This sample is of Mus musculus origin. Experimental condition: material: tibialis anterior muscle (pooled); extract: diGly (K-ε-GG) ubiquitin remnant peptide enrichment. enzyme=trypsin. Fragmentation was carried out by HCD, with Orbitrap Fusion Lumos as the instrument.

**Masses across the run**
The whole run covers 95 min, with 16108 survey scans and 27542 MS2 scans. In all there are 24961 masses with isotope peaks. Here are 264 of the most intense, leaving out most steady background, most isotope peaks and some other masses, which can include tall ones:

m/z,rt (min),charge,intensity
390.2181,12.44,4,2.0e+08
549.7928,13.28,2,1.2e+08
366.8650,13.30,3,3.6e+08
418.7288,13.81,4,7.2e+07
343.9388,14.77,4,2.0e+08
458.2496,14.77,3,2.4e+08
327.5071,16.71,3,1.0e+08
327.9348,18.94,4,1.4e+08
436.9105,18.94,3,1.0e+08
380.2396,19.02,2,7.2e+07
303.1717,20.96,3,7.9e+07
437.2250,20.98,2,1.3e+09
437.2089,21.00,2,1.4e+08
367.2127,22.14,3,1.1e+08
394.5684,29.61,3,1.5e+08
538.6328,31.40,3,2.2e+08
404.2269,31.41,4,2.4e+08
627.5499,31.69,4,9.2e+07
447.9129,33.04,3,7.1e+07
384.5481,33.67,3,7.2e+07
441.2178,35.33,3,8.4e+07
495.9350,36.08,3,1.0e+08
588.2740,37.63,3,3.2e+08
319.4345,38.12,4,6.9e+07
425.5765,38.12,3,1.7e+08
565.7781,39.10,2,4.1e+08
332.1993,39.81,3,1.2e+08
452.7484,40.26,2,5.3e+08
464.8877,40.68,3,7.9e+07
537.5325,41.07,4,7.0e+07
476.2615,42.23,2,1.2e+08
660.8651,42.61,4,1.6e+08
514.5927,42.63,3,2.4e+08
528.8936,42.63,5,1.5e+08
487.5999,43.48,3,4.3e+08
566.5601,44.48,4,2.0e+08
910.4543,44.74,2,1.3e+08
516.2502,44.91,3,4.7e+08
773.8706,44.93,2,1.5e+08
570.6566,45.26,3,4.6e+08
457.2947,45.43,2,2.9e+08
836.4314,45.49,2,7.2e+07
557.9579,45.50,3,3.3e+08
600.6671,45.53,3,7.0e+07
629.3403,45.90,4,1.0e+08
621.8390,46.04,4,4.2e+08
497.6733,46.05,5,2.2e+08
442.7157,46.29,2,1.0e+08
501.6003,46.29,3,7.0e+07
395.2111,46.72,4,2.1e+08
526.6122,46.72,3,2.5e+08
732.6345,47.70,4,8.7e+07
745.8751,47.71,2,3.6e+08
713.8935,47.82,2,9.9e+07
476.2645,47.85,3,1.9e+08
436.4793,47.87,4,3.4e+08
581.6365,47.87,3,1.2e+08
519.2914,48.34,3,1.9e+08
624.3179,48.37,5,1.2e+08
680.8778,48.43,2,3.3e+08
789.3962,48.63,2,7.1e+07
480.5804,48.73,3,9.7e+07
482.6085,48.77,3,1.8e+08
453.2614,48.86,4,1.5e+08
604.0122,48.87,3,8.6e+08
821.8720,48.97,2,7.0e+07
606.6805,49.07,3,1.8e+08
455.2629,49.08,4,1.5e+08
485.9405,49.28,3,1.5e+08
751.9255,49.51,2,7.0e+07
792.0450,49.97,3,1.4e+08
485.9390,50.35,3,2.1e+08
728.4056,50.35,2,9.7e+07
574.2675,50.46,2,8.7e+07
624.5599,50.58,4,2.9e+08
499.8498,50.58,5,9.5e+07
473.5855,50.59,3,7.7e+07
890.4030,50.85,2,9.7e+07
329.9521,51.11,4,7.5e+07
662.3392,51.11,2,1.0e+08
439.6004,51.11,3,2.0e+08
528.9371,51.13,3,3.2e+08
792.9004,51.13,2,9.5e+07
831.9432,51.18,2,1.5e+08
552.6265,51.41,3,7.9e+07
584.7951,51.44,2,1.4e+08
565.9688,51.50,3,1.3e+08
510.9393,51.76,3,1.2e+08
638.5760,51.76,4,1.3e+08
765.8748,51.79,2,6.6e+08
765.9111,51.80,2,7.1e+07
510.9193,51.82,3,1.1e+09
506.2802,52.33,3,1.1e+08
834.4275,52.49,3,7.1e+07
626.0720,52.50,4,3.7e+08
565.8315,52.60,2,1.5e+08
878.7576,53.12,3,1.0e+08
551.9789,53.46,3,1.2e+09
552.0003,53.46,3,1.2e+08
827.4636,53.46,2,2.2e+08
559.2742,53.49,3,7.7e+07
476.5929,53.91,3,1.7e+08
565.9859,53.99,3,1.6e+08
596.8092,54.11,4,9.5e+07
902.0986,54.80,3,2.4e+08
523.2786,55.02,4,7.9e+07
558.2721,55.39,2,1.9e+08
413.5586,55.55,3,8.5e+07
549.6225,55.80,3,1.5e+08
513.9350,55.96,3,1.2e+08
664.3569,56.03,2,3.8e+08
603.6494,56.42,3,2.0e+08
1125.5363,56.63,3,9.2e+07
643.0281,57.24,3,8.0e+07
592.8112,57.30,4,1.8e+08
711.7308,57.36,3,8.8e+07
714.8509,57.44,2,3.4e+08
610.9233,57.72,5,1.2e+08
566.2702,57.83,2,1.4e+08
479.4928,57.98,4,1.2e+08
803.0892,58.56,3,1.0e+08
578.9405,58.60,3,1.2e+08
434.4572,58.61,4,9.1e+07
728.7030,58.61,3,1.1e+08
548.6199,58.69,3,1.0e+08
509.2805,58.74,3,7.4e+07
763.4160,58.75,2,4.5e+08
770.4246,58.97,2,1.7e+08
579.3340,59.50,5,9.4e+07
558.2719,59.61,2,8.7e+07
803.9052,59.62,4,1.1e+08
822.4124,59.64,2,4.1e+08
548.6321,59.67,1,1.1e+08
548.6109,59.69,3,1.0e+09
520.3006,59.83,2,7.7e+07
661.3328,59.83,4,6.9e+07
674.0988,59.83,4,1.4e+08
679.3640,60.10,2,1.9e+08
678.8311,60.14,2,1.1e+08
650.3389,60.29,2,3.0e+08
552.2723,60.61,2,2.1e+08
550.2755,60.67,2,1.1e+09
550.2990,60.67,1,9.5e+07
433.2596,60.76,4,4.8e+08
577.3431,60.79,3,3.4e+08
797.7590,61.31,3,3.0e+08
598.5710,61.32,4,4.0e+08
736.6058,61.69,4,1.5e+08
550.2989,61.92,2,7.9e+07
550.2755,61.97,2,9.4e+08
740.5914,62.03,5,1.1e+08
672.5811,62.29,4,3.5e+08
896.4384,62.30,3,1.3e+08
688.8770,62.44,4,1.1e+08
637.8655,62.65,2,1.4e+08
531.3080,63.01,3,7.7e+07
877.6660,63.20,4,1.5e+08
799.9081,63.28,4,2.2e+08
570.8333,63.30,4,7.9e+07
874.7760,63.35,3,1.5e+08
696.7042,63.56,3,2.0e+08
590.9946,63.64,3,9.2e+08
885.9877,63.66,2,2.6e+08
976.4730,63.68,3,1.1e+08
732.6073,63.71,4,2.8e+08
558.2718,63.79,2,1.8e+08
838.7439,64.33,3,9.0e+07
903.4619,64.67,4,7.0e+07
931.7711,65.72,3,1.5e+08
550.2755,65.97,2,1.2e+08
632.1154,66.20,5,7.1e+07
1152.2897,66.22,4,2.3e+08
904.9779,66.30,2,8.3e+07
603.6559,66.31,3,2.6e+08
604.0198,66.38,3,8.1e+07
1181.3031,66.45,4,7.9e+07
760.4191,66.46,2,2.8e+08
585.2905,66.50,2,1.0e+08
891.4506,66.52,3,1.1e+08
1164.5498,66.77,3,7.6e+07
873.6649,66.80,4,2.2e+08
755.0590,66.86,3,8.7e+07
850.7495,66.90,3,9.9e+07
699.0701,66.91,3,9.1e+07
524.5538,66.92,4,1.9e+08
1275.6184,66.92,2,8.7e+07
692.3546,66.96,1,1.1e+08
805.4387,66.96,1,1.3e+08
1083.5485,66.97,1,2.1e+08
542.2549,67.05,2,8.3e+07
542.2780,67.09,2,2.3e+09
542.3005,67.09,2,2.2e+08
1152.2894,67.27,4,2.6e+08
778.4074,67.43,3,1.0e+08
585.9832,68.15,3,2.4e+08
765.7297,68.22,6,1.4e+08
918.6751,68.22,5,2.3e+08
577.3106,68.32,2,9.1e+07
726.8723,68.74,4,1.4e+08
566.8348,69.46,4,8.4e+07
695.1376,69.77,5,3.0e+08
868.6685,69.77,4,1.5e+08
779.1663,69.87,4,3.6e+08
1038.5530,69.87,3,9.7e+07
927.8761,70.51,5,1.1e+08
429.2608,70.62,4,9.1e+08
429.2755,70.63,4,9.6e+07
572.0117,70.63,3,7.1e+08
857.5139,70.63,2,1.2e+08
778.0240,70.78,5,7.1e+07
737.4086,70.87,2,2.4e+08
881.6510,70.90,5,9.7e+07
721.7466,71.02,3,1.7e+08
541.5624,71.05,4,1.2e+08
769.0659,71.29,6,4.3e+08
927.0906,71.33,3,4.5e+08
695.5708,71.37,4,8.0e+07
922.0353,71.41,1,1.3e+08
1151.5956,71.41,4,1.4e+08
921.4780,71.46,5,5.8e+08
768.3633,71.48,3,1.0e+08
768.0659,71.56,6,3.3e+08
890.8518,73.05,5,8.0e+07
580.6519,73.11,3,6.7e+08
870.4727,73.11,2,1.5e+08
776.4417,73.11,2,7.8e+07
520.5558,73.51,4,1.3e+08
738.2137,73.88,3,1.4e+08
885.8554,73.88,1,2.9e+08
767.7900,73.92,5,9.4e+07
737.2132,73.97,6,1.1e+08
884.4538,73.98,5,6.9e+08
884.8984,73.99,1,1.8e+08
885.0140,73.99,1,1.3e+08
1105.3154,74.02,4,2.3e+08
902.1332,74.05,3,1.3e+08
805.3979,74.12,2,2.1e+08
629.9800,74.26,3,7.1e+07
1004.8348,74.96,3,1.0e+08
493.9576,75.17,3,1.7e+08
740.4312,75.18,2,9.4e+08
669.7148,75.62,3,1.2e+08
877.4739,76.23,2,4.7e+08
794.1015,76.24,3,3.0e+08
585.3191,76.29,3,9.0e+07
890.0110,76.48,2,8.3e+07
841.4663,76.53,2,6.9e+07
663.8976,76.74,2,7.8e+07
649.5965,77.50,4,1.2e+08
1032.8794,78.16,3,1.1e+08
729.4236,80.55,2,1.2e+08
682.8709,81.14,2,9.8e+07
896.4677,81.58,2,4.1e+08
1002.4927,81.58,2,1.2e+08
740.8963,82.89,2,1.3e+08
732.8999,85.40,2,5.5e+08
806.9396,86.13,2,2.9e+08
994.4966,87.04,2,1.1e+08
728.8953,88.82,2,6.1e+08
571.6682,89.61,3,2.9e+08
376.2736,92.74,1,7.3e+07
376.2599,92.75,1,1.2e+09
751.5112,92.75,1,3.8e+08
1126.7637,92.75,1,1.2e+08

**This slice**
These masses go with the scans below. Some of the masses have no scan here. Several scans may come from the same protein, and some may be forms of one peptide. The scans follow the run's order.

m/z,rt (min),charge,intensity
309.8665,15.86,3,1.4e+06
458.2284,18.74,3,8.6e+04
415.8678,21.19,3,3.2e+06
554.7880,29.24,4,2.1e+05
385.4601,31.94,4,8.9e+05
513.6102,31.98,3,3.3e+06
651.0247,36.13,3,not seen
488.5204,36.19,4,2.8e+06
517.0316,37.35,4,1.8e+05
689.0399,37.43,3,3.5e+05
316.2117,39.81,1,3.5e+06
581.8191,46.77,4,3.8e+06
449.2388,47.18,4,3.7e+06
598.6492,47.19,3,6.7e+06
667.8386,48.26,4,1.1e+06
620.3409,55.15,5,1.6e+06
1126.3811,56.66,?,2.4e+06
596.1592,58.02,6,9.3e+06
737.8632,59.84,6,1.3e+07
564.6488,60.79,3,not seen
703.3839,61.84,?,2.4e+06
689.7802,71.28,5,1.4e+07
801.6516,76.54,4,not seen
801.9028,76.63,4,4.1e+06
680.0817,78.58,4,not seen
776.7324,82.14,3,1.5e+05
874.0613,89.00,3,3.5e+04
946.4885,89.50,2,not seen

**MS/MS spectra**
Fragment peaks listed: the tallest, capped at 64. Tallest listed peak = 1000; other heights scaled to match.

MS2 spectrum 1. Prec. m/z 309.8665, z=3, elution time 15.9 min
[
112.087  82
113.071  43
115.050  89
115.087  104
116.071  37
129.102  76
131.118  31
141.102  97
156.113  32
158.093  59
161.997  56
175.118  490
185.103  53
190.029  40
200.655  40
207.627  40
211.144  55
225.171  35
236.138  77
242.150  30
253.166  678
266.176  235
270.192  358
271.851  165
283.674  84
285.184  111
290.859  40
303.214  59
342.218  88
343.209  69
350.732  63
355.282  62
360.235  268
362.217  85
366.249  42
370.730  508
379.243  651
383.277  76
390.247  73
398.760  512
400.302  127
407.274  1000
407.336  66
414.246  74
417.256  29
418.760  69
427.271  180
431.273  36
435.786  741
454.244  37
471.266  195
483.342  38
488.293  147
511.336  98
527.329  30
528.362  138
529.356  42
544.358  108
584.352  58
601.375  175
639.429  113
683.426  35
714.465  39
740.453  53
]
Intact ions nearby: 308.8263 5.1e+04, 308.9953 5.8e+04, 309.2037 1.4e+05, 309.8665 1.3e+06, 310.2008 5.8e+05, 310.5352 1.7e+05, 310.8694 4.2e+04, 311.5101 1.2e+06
Labelled peaks: 175.118: y1 +R, 303.214: y2 +K, 417.256: y3 +N, 270.192: b2 +RL, 383.277: b3 +L, 511.336: b4 +Q, 158.093: y1-17, 253.166: b2-17, 366.249: b3-17, 355.282: a3, 483.342: a4, 112.087: Imm-R-17
Best hit: RLLQNKR
Probability correct: 0.55
Other candidates: LRLRVDR, 0.05
Protein: tRNA (guanine(26)-N(2))-dimethyltransferase (Trmt1, Q3TX08), if the peptide is right

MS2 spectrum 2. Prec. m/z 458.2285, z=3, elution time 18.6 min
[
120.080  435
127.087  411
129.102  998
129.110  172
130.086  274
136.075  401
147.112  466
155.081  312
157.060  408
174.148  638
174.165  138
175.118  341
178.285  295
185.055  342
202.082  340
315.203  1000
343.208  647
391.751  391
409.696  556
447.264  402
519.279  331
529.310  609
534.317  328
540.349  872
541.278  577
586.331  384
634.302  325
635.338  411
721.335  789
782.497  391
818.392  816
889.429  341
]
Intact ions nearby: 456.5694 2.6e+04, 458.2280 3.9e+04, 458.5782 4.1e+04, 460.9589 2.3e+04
Labelled peaks: 147.112: y1 +K, 519.279: y5, 634.302: y6 +D, 721.335: y7 +S, 818.392: y8 +P, 409.696: y8(2+), 889.429: y9 +A, 155.081: b2 +GP, 129.102: y1-18, 130.086: y1-17, 127.087: a2
Best hit: GPSK(gg)APSDDGSLK
Probability correct: 0.99
Protein: Unconventional myosin-XVIIIa (Myo18a, Q9JMH9)

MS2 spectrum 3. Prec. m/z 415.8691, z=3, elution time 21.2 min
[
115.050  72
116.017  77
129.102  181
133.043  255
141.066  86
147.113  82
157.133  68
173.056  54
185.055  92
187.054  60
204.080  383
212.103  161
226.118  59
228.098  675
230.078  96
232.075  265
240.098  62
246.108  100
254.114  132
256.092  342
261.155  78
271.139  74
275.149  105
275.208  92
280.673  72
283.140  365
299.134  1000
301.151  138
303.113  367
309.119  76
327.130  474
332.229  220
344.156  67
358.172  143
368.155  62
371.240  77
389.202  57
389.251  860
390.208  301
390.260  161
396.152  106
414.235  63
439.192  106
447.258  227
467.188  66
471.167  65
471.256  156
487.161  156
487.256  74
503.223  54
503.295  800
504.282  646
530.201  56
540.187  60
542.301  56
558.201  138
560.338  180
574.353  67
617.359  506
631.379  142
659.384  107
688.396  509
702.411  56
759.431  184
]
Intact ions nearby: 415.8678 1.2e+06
Labelled peaks: 147.113: y1 +K, 275.208: y2 +K, 702.411: y6, 327.130: b2 +YY, 129.102: y1-18, 309.119: b2-18, 299.134: a2, 133.043: Imm-C(cam)
Best hit: YYGC(cam)IQGEKK
Probability correct: 0.90
Protein: Keratin-like protein KRT222 (Krt222, Q8CCX5) (or a close relative)

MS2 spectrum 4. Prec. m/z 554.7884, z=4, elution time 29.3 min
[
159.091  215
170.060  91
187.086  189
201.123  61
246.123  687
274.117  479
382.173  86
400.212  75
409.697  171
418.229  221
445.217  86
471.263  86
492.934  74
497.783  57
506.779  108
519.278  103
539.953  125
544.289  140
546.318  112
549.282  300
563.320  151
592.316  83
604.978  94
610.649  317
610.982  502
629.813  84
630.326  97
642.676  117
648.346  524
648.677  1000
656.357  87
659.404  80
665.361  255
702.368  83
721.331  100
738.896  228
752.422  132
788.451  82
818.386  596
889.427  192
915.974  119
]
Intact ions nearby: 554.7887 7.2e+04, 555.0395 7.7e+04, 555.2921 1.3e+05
Labelled peaks: 519.278: y5, 721.331: y7 +SD, 818.386: y8 +P, 409.697: y8(2+), 889.427: y9 +A, 445.217: y9(2+), 629.813: y13(2+), 610.649: y17(3+), 648.346: y18(3+) +L, 274.117: b2 +SW, 604.978: b16(3+), 246.123: a2, 201.123: int. LS, 159.091: Imm-W, 610.982: y17(3+)+i, 648.677: y18(3+)+i
Best hit: SWLSK(gg)NKGPSKAPSDDGSLK
Probability correct: 0.45
Other candidates: SWLSKNK(gg)GPSKAPSDDGSLK, 0.30; SWLSKNKGPSK(gg)APSDDGSLK, 0.10
Protein: Unconventional myosin-XVIIIa (Myo18a, Q9JMH9)

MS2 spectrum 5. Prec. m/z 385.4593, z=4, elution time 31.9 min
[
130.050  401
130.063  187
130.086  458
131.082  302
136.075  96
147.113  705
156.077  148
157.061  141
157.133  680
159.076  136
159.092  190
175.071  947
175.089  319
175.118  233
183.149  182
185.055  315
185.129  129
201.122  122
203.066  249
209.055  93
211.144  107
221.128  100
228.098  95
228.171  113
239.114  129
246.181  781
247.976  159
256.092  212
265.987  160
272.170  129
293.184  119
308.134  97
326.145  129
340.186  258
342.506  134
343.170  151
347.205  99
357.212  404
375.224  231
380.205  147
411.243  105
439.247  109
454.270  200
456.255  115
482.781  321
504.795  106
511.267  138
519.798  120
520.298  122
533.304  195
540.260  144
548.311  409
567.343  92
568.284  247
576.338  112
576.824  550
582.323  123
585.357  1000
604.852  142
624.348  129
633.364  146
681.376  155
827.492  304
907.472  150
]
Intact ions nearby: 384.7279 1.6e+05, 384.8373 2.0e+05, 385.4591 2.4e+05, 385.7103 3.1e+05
Labelled peaks: 147.113: y1 +K, 246.181: y2 +V, 375.224: y3 +E, 585.357: y5 +PI, 293.184: y5(2+), 827.492: y6 +K(gg), 482.781: y7(2+) +H, 533.304: y8(2+) +T, 576.824: y9(2+) +S, 633.364: y10(2+) +L, 203.066: b2 +DS, 130.086: y1-17, 228.171: y2-18, 357.212: y3-18, 567.343: y5-18, 185.055: b2-18, 256.092: b3-18, 175.071: a2, 131.082: int. SA-28, 157.133: int. AL-28, 159.076: int. SA, 183.149: int. PI-28, 185.129: int. AL, 201.122: int. LS, 211.144: int. PI, 239.114: int. TH, 308.134: int. STH-18, 326.145: int. STH, 340.186: int. PIE, 380.205: int. HK(gg), 568.284: int. STHK(gg), 582.323: int. K(gg)PIE
Best hit: DSALSTHK(gg)PIEVK
Probability correct: 0.99
Protein: Isoform 2 of LIM domain-binding protein 3 (Ldb3, Q9JKS4-2) (or a close relative)

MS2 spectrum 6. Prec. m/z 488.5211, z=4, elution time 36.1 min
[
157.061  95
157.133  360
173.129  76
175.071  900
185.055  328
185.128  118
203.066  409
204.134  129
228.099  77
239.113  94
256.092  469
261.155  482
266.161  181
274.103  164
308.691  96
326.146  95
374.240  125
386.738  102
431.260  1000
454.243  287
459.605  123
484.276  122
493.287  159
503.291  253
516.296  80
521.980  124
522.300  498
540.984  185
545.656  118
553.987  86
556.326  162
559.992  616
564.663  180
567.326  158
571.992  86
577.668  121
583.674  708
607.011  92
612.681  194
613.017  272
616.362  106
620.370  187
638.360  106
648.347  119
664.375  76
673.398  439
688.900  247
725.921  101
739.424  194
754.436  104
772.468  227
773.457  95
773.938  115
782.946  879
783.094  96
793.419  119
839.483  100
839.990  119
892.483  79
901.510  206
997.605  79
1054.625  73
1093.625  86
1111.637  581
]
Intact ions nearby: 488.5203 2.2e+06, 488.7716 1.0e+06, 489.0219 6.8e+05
Relative to scan 5, the neutral mass is about 412.25 Da heavier. Recurring here: scan 5's b2. Moved by the same mass, divided by the ion's charge: scan 5's y7(2+) to 688.900 (y12(2+) here), y8(2+) to 739.424 (y13(2+) here), y9(2+) to 782.946 (y14(2+) here), y10(2+) to 839.483 (y15(2+) here).
Labelled peaks: 204.134: y2 +GK, 261.155: y3 +G, 374.240: y4 +L, 431.260: y5 +G, 673.398: y6 +K(gg), 772.468: y7 +V, 386.738: y7(2+), 901.510: y8 +E, 1111.637: y10 +PI, 556.326: y10(2+), 620.370: y11(2+) +K, 688.900: y12(2+) +H, 459.605: y12(3+), 739.424: y13(2+) +T, 493.287: y13(3+), 782.946: y14(2+) +S, 522.300: y14(3+), 839.483: y15(2+) +L, 559.992: y15(3+), 583.674: y16(3+) +A, 612.681: y17(3+) +S, 203.066: b2 +DS, 274.103: b3 +A, 1093.625: y10-18, 773.938: y14-18(2+), 185.055: b2-18, 256.092: b3-18, 175.071: a2, 157.133: int. AL-28, 185.128: int. AL, 239.113: int. TH, 266.161: int. HK, 326.146: int. STH, 454.243: int. STHK, 613.017: y17(3+)+i, 839.990: y15(2+)+i
Best hit: DSALSTHKPIEVK(gg)GLGGK
Probability correct: 0.99
Protein: Isoform 2 of LIM domain-binding protein 3 (Ldb3, Q9JKS4-2) (or a close relative)

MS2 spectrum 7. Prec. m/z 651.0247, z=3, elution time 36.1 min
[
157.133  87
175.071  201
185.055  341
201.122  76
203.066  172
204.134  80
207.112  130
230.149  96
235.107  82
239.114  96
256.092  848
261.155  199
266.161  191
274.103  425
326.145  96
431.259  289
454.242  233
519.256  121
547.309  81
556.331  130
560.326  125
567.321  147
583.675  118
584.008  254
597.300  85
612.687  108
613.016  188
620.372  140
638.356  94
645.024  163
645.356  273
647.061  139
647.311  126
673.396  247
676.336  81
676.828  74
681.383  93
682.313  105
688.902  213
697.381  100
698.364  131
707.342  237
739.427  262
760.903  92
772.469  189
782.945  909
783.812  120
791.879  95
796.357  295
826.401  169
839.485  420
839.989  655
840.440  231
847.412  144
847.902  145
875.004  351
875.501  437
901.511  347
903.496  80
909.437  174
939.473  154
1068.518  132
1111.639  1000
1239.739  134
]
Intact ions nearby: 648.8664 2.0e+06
Same neutral mass as scan 6, in a different charge state and at about the same time. Shared peaks include scan 6's y10, y10(2+), y11(2+), y12(2+), y13(2+), y14(2+), y15(2+) and y16(3+).
Labelled peaks: 204.134: y2 +GK, 261.155: y3 +G, 431.259: y5 +GL, 673.396: y6 +K(gg), 772.469: y7 +V, 901.511: y8 +E, 1111.639: y10 +PI, 556.331: y10(2+), 1239.739: y11 +K, 620.372: y11(2+), 688.902: y12(2+) +H, 739.427: y13(2+) +T, 782.945: y14(2+) +S, 839.485: y15(2+) +L, 875.004: y16(2+) +A, 583.675: y16(3+), 203.066: b2 +DS, 274.103: b3 +A, 760.903: b13(2+), 185.055: b2-18, 256.092: b3-18, 175.071: a2, 645.024: parent-18(3+), 645.356: parent-17(3+), 201.122: int. LS, 239.114: int. TH, 266.161: int. HK, 326.145: int. STH, 454.242: int. STHK, 839.989: y15(2+)+i, 875.501: y16(2+)+i
Best hit: DSALSTHKPIEVK(gg)GLGGK
Probability correct: 0.98
Protein: Isoform 2 of LIM domain-binding protein 3 (Ldb3, Q9JKS4-2) (or a close relative)

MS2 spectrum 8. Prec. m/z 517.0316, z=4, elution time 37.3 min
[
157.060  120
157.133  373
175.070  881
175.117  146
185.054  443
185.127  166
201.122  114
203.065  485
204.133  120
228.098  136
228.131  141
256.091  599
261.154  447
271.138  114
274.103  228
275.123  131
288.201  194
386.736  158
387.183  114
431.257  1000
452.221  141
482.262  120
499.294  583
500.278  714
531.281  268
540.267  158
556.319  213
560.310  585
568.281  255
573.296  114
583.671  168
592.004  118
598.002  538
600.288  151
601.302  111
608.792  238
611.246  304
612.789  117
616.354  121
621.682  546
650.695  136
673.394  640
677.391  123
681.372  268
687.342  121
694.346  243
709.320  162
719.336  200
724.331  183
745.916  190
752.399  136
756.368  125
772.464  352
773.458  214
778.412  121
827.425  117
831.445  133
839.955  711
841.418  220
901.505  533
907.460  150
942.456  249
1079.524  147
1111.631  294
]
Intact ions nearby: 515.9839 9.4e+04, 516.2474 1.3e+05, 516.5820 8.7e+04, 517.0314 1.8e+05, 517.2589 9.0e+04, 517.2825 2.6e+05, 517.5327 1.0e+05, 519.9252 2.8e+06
Against scan 6, the neutral mass is about 114.04 Da heavier. The peaks in common include scan 6's y3, y5, y6, y7, y7(2+), y8, y10 and y10(2+). Moved by the same mass, divided by the ion's charge: that scan's y11(2+) to 677.391, y12(2+) to 745.916, y14(2+) to 839.955, y14(3+) to 560.310, y15(3+) to 598.002.
Labelled peaks: 204.133: y2 +GK, 261.154: y3 +G, 431.257: y5 +GL, 673.394: y6 +K(gg), 772.464: y7 +V, 386.736: y7(2+), 901.505: y8 +E, 1111.631: y10 +PI, 556.319: y10(2+), 677.391: y11(2+) +K(gg), 745.916: y12(2+) +H, 839.955: y14(2+) +ST, 560.310: y14(3+), 598.002: y15(3+) +L, 621.682: y16(3+) +A, 650.695: y17(3+) +S, 203.065: b2 +DS, 274.103: b3 +A, 387.183: b4 +L, 831.445: y14-17(2+), 185.054: b2-18, 256.091: b3-18, 175.070: a2, 157.133: int. AL-28, 185.127: int. AL, 201.122: int. LS, 228.131: int. GLG, 568.281: int. STHK(gg)
Best hit: DSALSTHK(gg)PIEVK(gg)GLGGK
Probability correct: 0.90
Protein: Isoform 2 of LIM domain-binding protein 3 (Ldb3, Q9JKS4-2) (or a close relative)

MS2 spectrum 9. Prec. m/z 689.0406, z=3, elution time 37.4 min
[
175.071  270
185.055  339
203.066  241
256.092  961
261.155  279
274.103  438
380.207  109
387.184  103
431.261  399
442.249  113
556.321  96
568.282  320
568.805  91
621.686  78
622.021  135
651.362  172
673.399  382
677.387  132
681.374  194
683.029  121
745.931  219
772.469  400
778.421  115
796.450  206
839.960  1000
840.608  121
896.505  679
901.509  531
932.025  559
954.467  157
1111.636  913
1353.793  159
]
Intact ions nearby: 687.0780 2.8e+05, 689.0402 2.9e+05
Same neutral mass as scan 8, at another charge and at about the same time. Recurring here: that scan's y7, y8, y10, y10(2+), y11(2+), y12(2+), y14(2+) and y16(3+).
Labelled peaks: 261.155: y3 +GGK, 431.261: y5 +GL, 673.399: y6 +K(gg), 772.469: y7 +V, 901.509: y8 +E, 1111.636: y10 +PI, 556.321: y10(2+), 1353.793: y11 +K(gg), 677.387: y11(2+), 745.931: y12(2+) +H, 796.450: y13(2+) +T, 839.960: y14(2+) +S, 896.505: y15(2+) +L, 932.025: y16(2+) +A, 621.686: y16(3+), 203.066: b2 +DS, 274.103: b3 +A, 387.184: b4 +L, 954.467: b8, 442.249: y8-18(2+), 185.055: b2-18, 256.092: b3-18, 175.071: a2, 683.029: parent-18(3+), 568.282: int. STHK(gg), 622.021: y16(3+)+i
Best hit: DSALSTHK(gg)PIEVK(gg)GLGGK
Probability correct: 0.90
Protein: Isoform 2 of LIM domain-binding protein 3 (Ldb3, Q9JKS4-2) (or a close relative)

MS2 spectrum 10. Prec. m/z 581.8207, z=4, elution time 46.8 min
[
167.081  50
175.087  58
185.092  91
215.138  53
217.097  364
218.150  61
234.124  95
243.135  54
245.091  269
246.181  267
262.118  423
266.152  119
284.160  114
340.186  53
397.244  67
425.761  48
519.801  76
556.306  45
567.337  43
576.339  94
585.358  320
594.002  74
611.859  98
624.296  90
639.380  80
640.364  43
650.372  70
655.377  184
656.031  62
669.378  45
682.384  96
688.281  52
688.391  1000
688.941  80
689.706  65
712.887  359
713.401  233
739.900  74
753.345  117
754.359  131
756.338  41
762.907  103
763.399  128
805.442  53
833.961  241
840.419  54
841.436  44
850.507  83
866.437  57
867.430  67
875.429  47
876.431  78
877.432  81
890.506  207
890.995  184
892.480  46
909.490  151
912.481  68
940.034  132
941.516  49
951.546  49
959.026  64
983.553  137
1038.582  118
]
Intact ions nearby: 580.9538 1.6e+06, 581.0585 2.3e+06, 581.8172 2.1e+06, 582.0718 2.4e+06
Labelled peaks: 246.181: y2 +VK, 585.358: y5 +PIE, 850.507: y7 +HK, 425.761: y7(2+), 951.546: y8 +T, 1038.582: y9 +S, 519.801: y9(2+), 576.339: y10(2+) +L, 611.859: y11(2+) +A, 655.377: y12(2+) +S, 712.887: y13(2+) +D, 833.961: y14(2+) +K(gg), 556.306: y14(3+), 890.506: y15(2+) +L, 594.002: y15(3+), 940.034: y16(2+) +V, 983.553: y17(2+) +S, 656.031: y17(3+), 688.391: y18(3+) +P, 262.118: b2 +FN, 567.337: y10-18(2+), 245.091: b2-17, 234.124: a2, 167.081: int. PS-18, 185.092: int. PS, 215.138: int. IE-28, 243.135: int. IE, 266.152: int. PSV-18, 284.160: int. PSV, 340.186: int. PIE, 397.244: int. PSVL, 639.380: int. PSVLK(gg)
Best hit: FNPSVLK(gg)DSALSTHKPIEVK
Probability correct: 0.99
Protein: Isoform 2 of LIM domain-binding protein 3 (Ldb3, Q9JKS4-2) (or a close relative)

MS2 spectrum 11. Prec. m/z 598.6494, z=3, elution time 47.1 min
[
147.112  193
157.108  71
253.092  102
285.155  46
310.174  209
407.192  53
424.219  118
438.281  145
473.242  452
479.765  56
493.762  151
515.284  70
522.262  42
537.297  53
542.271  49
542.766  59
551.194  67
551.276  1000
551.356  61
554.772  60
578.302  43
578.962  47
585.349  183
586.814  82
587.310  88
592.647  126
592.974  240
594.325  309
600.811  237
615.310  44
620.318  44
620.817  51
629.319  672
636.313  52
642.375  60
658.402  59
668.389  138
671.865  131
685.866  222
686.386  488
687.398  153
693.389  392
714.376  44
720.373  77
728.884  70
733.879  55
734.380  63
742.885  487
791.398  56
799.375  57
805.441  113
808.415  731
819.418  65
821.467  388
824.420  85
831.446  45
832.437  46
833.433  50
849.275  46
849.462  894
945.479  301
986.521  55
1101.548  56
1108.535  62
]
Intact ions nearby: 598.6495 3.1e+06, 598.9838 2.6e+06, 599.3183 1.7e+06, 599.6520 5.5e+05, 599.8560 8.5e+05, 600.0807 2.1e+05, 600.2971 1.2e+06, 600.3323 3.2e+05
Labelled peaks: 147.112: y1 +K, 310.174: y2 +Y, 424.219: y3 +N, 537.297: y4 +L, 594.325: y5 +G, 693.389: y6 +V, 808.415: y7 +D, 945.479: y8 +H, 473.242: y8(2+), 1108.535: y9 +Y, 554.772: y9(2+), 819.418: y14(2+), 438.281: b4, 585.349: b5 +F, 686.386: b6 +T, 849.462: b7 +Y, 986.521: b8 +H, 493.762: b8(2+), 1101.548: b9 +D, 551.276: b9(2+), 600.811: b10(2+) +V, 629.319: b11(2+) +G, 685.866: b12(2+) +L, 742.885: b13(2+) +N, 824.420: b14(2+) +Y, 407.192: y3-17, 791.398: y7-17, 668.389: b6-18, 831.446: b7-18, 832.437: b7-17, 542.271: b9-18(2+), 542.766: b9-17(2+), 620.318: b11-18(2+), 620.817: b11-17(2+), 733.879: b13-18(2+), 734.380: b13-17(2+), 658.402: a6, 821.467: a7, 592.647: parent-18(3+), 592.974: parent-17(3+), 253.092: int. HD, 285.155: int. GLN, 833.433: b7-17+i
Best hit: RPAIFTYHDVGLNYK
Probability correct: 0.99
Protein: Protein NDRG2 (Ndrg2, Q9QYG0)

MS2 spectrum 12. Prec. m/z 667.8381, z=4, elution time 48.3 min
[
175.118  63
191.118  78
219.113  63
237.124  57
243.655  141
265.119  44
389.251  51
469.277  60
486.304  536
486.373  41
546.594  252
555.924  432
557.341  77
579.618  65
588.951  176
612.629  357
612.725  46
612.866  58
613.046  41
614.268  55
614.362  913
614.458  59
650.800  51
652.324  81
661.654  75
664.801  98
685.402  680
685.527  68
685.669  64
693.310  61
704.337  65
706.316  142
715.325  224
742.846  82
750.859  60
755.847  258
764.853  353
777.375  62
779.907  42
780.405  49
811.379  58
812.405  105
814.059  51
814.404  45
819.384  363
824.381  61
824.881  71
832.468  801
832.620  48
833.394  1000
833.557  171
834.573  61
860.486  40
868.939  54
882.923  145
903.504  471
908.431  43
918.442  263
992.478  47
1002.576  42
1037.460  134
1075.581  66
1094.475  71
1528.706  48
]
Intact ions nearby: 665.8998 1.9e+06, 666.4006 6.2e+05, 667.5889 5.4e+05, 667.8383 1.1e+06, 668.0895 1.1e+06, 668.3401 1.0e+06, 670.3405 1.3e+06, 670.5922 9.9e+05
Labelled peaks: no ion series assigned
Best hit: none found

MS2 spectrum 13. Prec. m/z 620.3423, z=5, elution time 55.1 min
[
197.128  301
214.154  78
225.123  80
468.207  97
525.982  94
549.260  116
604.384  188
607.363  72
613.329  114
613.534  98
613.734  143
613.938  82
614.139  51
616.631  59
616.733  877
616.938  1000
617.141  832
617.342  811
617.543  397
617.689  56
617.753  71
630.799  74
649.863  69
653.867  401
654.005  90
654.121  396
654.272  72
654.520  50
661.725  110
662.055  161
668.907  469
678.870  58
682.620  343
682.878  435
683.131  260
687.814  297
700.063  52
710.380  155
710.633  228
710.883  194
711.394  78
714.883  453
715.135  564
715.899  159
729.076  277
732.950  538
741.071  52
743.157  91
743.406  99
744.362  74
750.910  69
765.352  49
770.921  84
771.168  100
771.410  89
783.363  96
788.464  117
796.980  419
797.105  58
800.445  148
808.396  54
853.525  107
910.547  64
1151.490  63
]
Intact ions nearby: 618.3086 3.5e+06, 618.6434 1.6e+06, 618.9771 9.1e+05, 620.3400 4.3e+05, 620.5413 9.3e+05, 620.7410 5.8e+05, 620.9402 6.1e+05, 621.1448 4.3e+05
Labelled peaks: 604.384: y10(2+), 668.907: y11(2+) +E, 732.950: y12(2+) +K, 796.980: y13(2+) +Q, 853.525: y14(2+) +I, 910.547: y15(2+) +N, 607.363: y15(3+), 661.725: y16(3+) +Y, 700.063: y17(3+) +D, 729.076: y18(3+) +S, 800.445: y20(3+) +TL, 788.464: y13-17(2+), 225.123: b2-17, 468.207: b4-18, 783.363: b7-17, 549.260: b10-18(2+), 630.799: b11-18(2+), 687.814: b12-18(2+), 744.362: b13-18(2+), 808.396: b14-18(2+), 214.154: a2, 616.733: parent-18(5+), 616.938: parent-17(5+), 617.141: parent-17(5+)+i, 617.342: parent-17(5+)+2i, 617.543: parent-17(5+)+3i, 662.055: y16(3+)+i
Best hit: QLEDGRTLSDYNIQKESTLHLVLRLR
Probability correct: 0.90
Protein: Ubiquitin-ribosomal protein eS31 fusion protein (Rps27a, P62983) (or a close relative)

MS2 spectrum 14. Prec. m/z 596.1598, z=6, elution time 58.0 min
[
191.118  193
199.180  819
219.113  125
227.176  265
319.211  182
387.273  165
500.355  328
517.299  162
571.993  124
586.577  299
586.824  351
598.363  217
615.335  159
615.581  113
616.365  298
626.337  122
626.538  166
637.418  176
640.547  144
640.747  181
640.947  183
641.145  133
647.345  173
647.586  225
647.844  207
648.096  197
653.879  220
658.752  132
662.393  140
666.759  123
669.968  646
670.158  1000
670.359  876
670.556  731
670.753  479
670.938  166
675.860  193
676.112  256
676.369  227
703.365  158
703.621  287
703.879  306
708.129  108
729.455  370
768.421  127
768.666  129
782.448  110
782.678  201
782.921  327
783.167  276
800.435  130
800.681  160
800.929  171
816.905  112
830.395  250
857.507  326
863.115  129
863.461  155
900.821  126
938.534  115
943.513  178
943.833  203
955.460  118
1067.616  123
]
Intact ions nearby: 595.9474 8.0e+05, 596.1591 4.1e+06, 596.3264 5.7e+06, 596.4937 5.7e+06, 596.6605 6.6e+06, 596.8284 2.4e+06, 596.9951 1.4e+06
Labelled peaks: 387.273: y3 +VLR, 500.355: y4 +L, 637.418: y5 +H, 319.211: y5(2+), 1067.616: y9, 598.363: y10(2+) +K, 662.393: y11(2+) +Q, 571.993: y14(3+) +YNI, 863.115: y22(3+), 900.821: y23(3+) +L, 943.513: y24(3+) +Q, 227.176: b2 +LI, 615.335: b10(2+), 653.879: y11-17(2+), 863.461: b15-18(2+), 199.180: a2
Best hit: LIFAGK(gg)QLEDGRTLSDYNIQKESTLHLVLR
Probability correct: 0.90
Protein: Ubiquitin-ribosomal protein eS31 fusion protein (Rps27a, P62983) (or a close relative)

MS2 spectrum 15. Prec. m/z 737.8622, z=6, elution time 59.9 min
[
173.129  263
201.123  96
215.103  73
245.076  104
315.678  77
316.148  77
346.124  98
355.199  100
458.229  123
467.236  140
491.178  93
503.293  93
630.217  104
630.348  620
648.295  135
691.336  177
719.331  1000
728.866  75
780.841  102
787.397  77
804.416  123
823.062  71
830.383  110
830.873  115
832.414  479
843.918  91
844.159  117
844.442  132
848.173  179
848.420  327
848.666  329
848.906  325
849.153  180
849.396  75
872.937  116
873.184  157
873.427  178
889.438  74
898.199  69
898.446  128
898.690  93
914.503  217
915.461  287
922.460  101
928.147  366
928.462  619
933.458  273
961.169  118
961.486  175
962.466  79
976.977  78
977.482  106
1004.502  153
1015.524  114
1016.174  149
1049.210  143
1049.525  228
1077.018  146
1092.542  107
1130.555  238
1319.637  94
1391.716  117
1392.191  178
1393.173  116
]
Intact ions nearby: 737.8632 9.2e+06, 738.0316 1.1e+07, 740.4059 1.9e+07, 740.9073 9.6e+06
Labelled peaks: no ion series assigned
Best hit: unknown

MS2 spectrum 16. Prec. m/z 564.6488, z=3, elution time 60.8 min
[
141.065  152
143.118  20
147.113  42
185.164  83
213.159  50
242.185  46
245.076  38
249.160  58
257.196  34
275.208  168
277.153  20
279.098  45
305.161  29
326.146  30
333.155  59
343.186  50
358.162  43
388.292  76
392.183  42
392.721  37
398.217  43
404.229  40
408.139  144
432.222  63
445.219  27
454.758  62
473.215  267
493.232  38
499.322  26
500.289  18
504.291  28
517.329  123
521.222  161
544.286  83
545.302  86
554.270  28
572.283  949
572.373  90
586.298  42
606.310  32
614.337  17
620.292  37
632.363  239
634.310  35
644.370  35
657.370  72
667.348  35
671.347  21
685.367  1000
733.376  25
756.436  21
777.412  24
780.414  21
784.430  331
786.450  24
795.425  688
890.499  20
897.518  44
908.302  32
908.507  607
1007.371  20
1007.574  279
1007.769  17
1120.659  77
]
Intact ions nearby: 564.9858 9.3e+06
Labelled peaks: 147.113: y1 +K, 1007.574: y7, 504.291: y7(2+), 1120.659: y8 +I, 473.215: b4, 572.283: b5 +V, 685.367: b6 +I
Best hit: ELTEVIDLSRFK(gg)K
Probability correct: 0.55
Protein: Leucine rich repeat containing 72 (Lrrc72, A0A1Y7VMI0), if the peptide is right

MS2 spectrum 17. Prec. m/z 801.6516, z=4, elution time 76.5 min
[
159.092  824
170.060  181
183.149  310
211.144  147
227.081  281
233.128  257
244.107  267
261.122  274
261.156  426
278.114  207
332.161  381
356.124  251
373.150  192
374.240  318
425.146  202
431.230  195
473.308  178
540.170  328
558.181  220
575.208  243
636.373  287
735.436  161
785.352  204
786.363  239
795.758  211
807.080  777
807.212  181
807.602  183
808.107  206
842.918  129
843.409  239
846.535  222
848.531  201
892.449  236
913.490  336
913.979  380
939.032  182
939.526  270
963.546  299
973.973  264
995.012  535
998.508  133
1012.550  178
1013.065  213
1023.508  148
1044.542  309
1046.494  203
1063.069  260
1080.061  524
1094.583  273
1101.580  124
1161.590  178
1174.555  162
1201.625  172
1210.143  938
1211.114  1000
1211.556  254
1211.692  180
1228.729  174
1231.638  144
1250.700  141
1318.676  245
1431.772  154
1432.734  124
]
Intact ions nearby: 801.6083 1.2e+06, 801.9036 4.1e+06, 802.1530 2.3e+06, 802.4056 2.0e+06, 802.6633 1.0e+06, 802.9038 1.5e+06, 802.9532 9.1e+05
Labelled peaks: 261.156: y3 +GGK, 374.240: y4 +I, 473.308: y5 +V, 636.373: y6 +Y, 735.436: y7 +V, 848.531: y8 +L, 963.546: y9 +D, 1094.583: y10 +M, 1231.638: y11 +H, 1318.676: y12 +S, 1431.772: y13 +L, 913.490: y17(2+), 995.012: y18(2+) +Y, 1044.542: y19(2+) +V, 1080.061: y20(2+) +A, 1161.590: y21(2+) +Y, 1210.143: y22(2+) +P, 807.080: y22(3+), 244.107: b2 +WG, 373.150: b3 +E, 575.208: b5 +SD, 785.352: b7 +PL, 1201.625: y22-17(2+), 1046.494: b19-18(2+), 183.149: int. PL-28, 211.144: int. PL, 233.128: int. PY-28, 261.122: int. PY, 332.161: int. PYA, 431.230: int. PYAV, 159.092: Imm-W
Best hit: WGESDPLPYAVYGHTVLSHMDLVYVIGGK
Probability correct: 0.99
Protein: Kelch-like protein 40 (Klhl40, Q9D783)

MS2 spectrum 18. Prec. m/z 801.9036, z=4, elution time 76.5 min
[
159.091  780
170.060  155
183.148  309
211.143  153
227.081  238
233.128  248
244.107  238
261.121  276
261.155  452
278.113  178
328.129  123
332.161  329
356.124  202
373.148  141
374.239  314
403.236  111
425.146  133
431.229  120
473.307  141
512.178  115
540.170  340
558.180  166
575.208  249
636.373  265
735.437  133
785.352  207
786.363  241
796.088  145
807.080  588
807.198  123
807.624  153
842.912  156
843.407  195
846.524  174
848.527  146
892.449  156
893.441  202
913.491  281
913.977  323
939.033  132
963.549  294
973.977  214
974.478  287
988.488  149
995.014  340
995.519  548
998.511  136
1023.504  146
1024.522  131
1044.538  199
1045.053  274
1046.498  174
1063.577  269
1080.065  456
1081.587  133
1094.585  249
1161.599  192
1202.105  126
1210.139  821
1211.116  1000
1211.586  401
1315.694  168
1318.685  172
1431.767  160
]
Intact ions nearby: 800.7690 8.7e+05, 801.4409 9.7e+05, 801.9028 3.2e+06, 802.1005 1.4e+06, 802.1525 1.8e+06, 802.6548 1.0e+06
Labelled peaks: 261.155: y3 +GGK, 374.239: y4 +I, 473.307: y5 +V, 636.373: y6 +Y, 735.437: y7 +V, 848.527: y8 +L, 963.549: y9 +D, 1094.585: y10 +M, 1318.685: y12 +SH, 1431.767: y13 +L, 913.491: y17(2+), 995.014: y18(2+) +Y, 1044.538: y19(2+) +V, 1080.065: y20(2+) +A, 1161.599: y21(2+) +Y, 1210.139: y22(2+) +P, 807.080: y22(3+), 244.107: b2 +WG, 373.148: b3 +E, 575.208: b5 +SD, 785.352: b7 +PL, 1046.498: b19-18(2+), 183.148: int. PL-28, 211.143: int. PL, 233.128: int. PY-28, 261.121: int. PY, 332.161: int. PYA, 431.229: int. PYAV, 159.091: Imm-W, 786.363: b7+i, 995.519: y18(2+)+i
Best hit: WGESDPLPYAVYGHTVLSHMDLVYVIGGK isolated at M+1
Probability correct: 0.99
Protein: Kelch-like protein 40 (Klhl40, Q9D783)

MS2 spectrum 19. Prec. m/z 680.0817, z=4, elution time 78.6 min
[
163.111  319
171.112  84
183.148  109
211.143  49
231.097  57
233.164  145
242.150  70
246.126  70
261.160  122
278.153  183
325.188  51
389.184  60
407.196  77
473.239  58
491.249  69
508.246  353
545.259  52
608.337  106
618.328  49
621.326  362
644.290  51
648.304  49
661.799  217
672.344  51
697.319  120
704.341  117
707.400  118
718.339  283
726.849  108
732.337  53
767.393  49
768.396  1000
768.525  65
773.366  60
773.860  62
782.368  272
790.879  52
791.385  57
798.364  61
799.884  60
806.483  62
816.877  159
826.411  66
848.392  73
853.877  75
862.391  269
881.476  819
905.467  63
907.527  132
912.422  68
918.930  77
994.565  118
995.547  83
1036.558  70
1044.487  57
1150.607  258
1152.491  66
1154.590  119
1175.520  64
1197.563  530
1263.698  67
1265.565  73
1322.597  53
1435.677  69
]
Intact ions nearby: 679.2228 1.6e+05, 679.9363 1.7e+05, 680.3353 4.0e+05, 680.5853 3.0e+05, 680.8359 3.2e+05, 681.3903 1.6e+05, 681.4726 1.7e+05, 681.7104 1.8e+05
Labelled peaks: 278.153: y2 +MK, 407.196: y3 +E, 508.246: y4 +T, 621.326: y5 +I, 768.396: y6 +F, 881.476: y7 +L, 994.565: y8 +I, 1154.590: y9 +C(cam), 171.112: b2 +AV, 1044.487: b9, 1175.520: b10 +M, 1322.597: b11 +F, 661.799: b11(2+), 1435.677: b12 +L, 718.339: b12(2+), 782.368: b13(2+) +Q, 862.391: b14(2+) +C(cam), 918.930: b15(2+) +I, 389.184: y3-18, 773.366: b13-18(2+), 773.860: b13-17(2+), 853.877: b14-17(2+), 231.097: int. TE, 233.164: int. FL-28, 242.150: int. LQ, 261.160: int. FL, 491.249: int. FITE
Best hit: AVSENHKDYMFLQC(cam)ILFITEMK
Probability correct: 0.99
Protein: Serine/threonine-protein phosphatase 2A activator (Ptpa, P58389)

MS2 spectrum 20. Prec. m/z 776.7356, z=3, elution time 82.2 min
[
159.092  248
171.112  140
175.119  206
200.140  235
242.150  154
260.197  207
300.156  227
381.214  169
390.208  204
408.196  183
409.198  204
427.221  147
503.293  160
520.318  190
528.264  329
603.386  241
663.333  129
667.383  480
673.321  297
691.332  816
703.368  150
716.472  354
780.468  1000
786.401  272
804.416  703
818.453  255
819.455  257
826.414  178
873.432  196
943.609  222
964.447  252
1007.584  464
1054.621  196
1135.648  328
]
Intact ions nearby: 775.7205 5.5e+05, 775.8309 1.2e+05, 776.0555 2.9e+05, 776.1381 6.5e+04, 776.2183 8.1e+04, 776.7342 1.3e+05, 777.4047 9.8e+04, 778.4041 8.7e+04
Labelled peaks: 260.197: y2 +LK, 520.318: y4 +M(ox)L, 667.383: y5 +F, 780.468: y6 +L, 1007.584: y8 +NI, 1135.648: y9 +Q, 819.455: y13(2+), 300.156: b3 +TPT, 528.264: b5 +VE, 691.332: b6 +Y, 804.416: b7 +I, 964.447: b8 +C(cam), 503.293: y4-17, 603.386: y5-64, 716.472: y6-64, 381.214: b4-18, 673.321: b6-18, 786.401: b7-18, 171.112: a2, 663.333: a6, 408.196: int. LFM(ox), 427.221: int. PTVE, 703.368: int. PTVEYI
Best hit: TPTVEYIC(cam)TQQNILFM(ox)LLK
Probability correct: 0.99
Protein: Calcium-binding protein 39 (Cab39, Q06138)

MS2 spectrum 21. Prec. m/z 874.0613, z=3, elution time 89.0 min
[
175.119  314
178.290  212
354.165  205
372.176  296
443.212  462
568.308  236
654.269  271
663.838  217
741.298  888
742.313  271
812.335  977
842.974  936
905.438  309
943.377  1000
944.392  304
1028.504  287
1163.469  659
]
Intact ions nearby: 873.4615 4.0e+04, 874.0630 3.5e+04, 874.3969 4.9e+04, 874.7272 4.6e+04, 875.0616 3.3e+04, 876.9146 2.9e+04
Labelled peaks: 175.119: y1 +R, 654.269: y5, 741.298: y6 +S, 812.335: y7 +A, 943.377: y8 +M, 1163.469: y10 +GY, 372.176: b3 +(fo)-LTE, 443.212: b4 +A, 1028.504: b8, 663.838: b11(2+) +LQG, 354.165: b3-18
Best hit: (fo)-LTEAFKYFLQGMGYMASSC(cam)MTR
Probability correct: 0.40
Protein: Protein NDRG2 (Ndrg2, Q9QYG0), if the peptide is right

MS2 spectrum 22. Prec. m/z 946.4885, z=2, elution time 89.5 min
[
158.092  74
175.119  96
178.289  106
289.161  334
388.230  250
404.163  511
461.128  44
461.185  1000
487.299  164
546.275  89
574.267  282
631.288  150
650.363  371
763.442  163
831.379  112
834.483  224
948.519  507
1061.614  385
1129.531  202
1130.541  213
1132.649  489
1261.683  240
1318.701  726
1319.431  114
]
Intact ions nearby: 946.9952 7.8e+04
Labelled peaks: 175.119: y1 +R, 289.161: y3 +GG, 388.230: y4 +V, 487.299: y5 +V, 650.363: y6 +Y, 763.442: y7 +I, 834.483: y8 +A, 948.519: y9 +N, 1061.614: y10 +L, 1132.649: y11 +A, 1261.683: y12 +E, 1318.701: y13 +G, 404.163: b3 +C(pyrocam)LF, 461.185: b4 +G, 574.267: b5 +L, 631.288: b6 +G, 831.379: b8 +EA, 1129.531: b11 +LNA, 158.092: y1-17, 546.275: a5, 1130.541: b11+i
Best hit: C(pyrocam)LFGLGEALNAIYVVGGR
Probability correct: 0.70
Protein: Kelch-like protein 40 (Klhl40, Q9D783), if the peptide is right

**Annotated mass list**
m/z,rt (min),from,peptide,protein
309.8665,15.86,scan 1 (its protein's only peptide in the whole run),RLLQNKR (uncertain),"Trmt1, if the peptide is right (rests on one peptide)"
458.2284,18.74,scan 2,GPSK(gg)APSDDGSLK,Myo18a
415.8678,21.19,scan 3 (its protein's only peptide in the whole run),YYGC(cam)IQGEKK,Krt222 (or a close relative) (rests on one peptide)
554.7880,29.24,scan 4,SWLSK(gg)NKGPSKAPSDDGSLK (site uncertain),Myo18a
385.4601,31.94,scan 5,DSALSTHK(gg)PIEVK,Ldb3 (or a close relative)
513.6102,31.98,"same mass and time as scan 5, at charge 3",DSALSTHK(gg)PIEVK,Ldb3 (or a close relative)
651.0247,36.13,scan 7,DSALSTHKPIEVK(gg)GLGGK,Ldb3 (or a close relative)
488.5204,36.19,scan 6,DSALSTHKPIEVK(gg)GLGGK,Ldb3 (or a close relative)
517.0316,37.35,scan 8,DSALSTHK(gg)PIEVK(gg)GLGGK,Ldb3 (or a close relative)
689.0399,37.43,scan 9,DSALSTHK(gg)PIEVK(gg)GLGGK,Ldb3 (or a close relative)
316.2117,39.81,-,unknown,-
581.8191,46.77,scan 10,FNPSVLK(gg)DSALSTHKPIEVK,Ldb3 (or a close relative)
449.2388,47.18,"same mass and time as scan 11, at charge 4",RPAIFTYHDVGLNYK,Ndrg2
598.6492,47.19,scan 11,RPAIFTYHDVGLNYK,Ndrg2
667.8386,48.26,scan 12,unknown,-
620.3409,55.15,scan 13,QLEDGRTLSDYNIQKESTLHLVLRLR,Rps27a (or a close relative)
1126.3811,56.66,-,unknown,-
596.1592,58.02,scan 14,LIFAGK(gg)QLEDGRTLSDYNIQKESTLHLVLR,Rps27a (or a close relative)
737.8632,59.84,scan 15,unknown,-
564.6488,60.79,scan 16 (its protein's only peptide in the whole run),ELTEVIDLSRFK(gg)K (uncertain),"Lrrc72, if the peptide is right (rests on one peptide)"
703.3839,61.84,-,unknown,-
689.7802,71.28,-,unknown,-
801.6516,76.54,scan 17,WGESDPLPYAVYGHTVLSHMDLVYVIGGK,Klhl40
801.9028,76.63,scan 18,WGESDPLPYAVYGHTVLSHMDLVYVIGGK isolated at M+1,Klhl40
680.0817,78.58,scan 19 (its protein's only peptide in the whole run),AVSENHKDYMFLQC(cam)ILFITEMK,Ptpa (rests on one peptide)
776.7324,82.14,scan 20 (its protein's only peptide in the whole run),TPTVEYIC(cam)TQQNILFM(ox)LLK,Cab39 (rests on one peptide)
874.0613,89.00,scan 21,(fo)-LTEAFKYFLQGMGYMASSC(cam)MTR (only a guess),"Ndrg2, if the peptide is right"
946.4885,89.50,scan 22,C(pyrocam)LFGLGEALNAIYVVGGR (uncertain),"Klhl40, if the peptide is right"

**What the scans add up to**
- Scans 2 and 4: 2 peptides of Unconventional myosin-XVIIIa (Myo18a, Q9JMH9). These scans cover residues 1981-2000 of its 2050 residues.
- Scans 5, 6, 7, 8, 9 and 10: 3 peptides of Isoform 2 of LIM domain-binding protein 3 (Ldb3, Q9JKS4-2). These scans cover residues 122-146 of its 684 residues. Each could also come from a close relative.
- Scans 13 and 14: 2 peptides of Ubiquitin-ribosomal protein eS31 fusion protein (Rps27a, P62983). These scans cover residues 43-74 of its 156 residues. Each could also come from a close relative.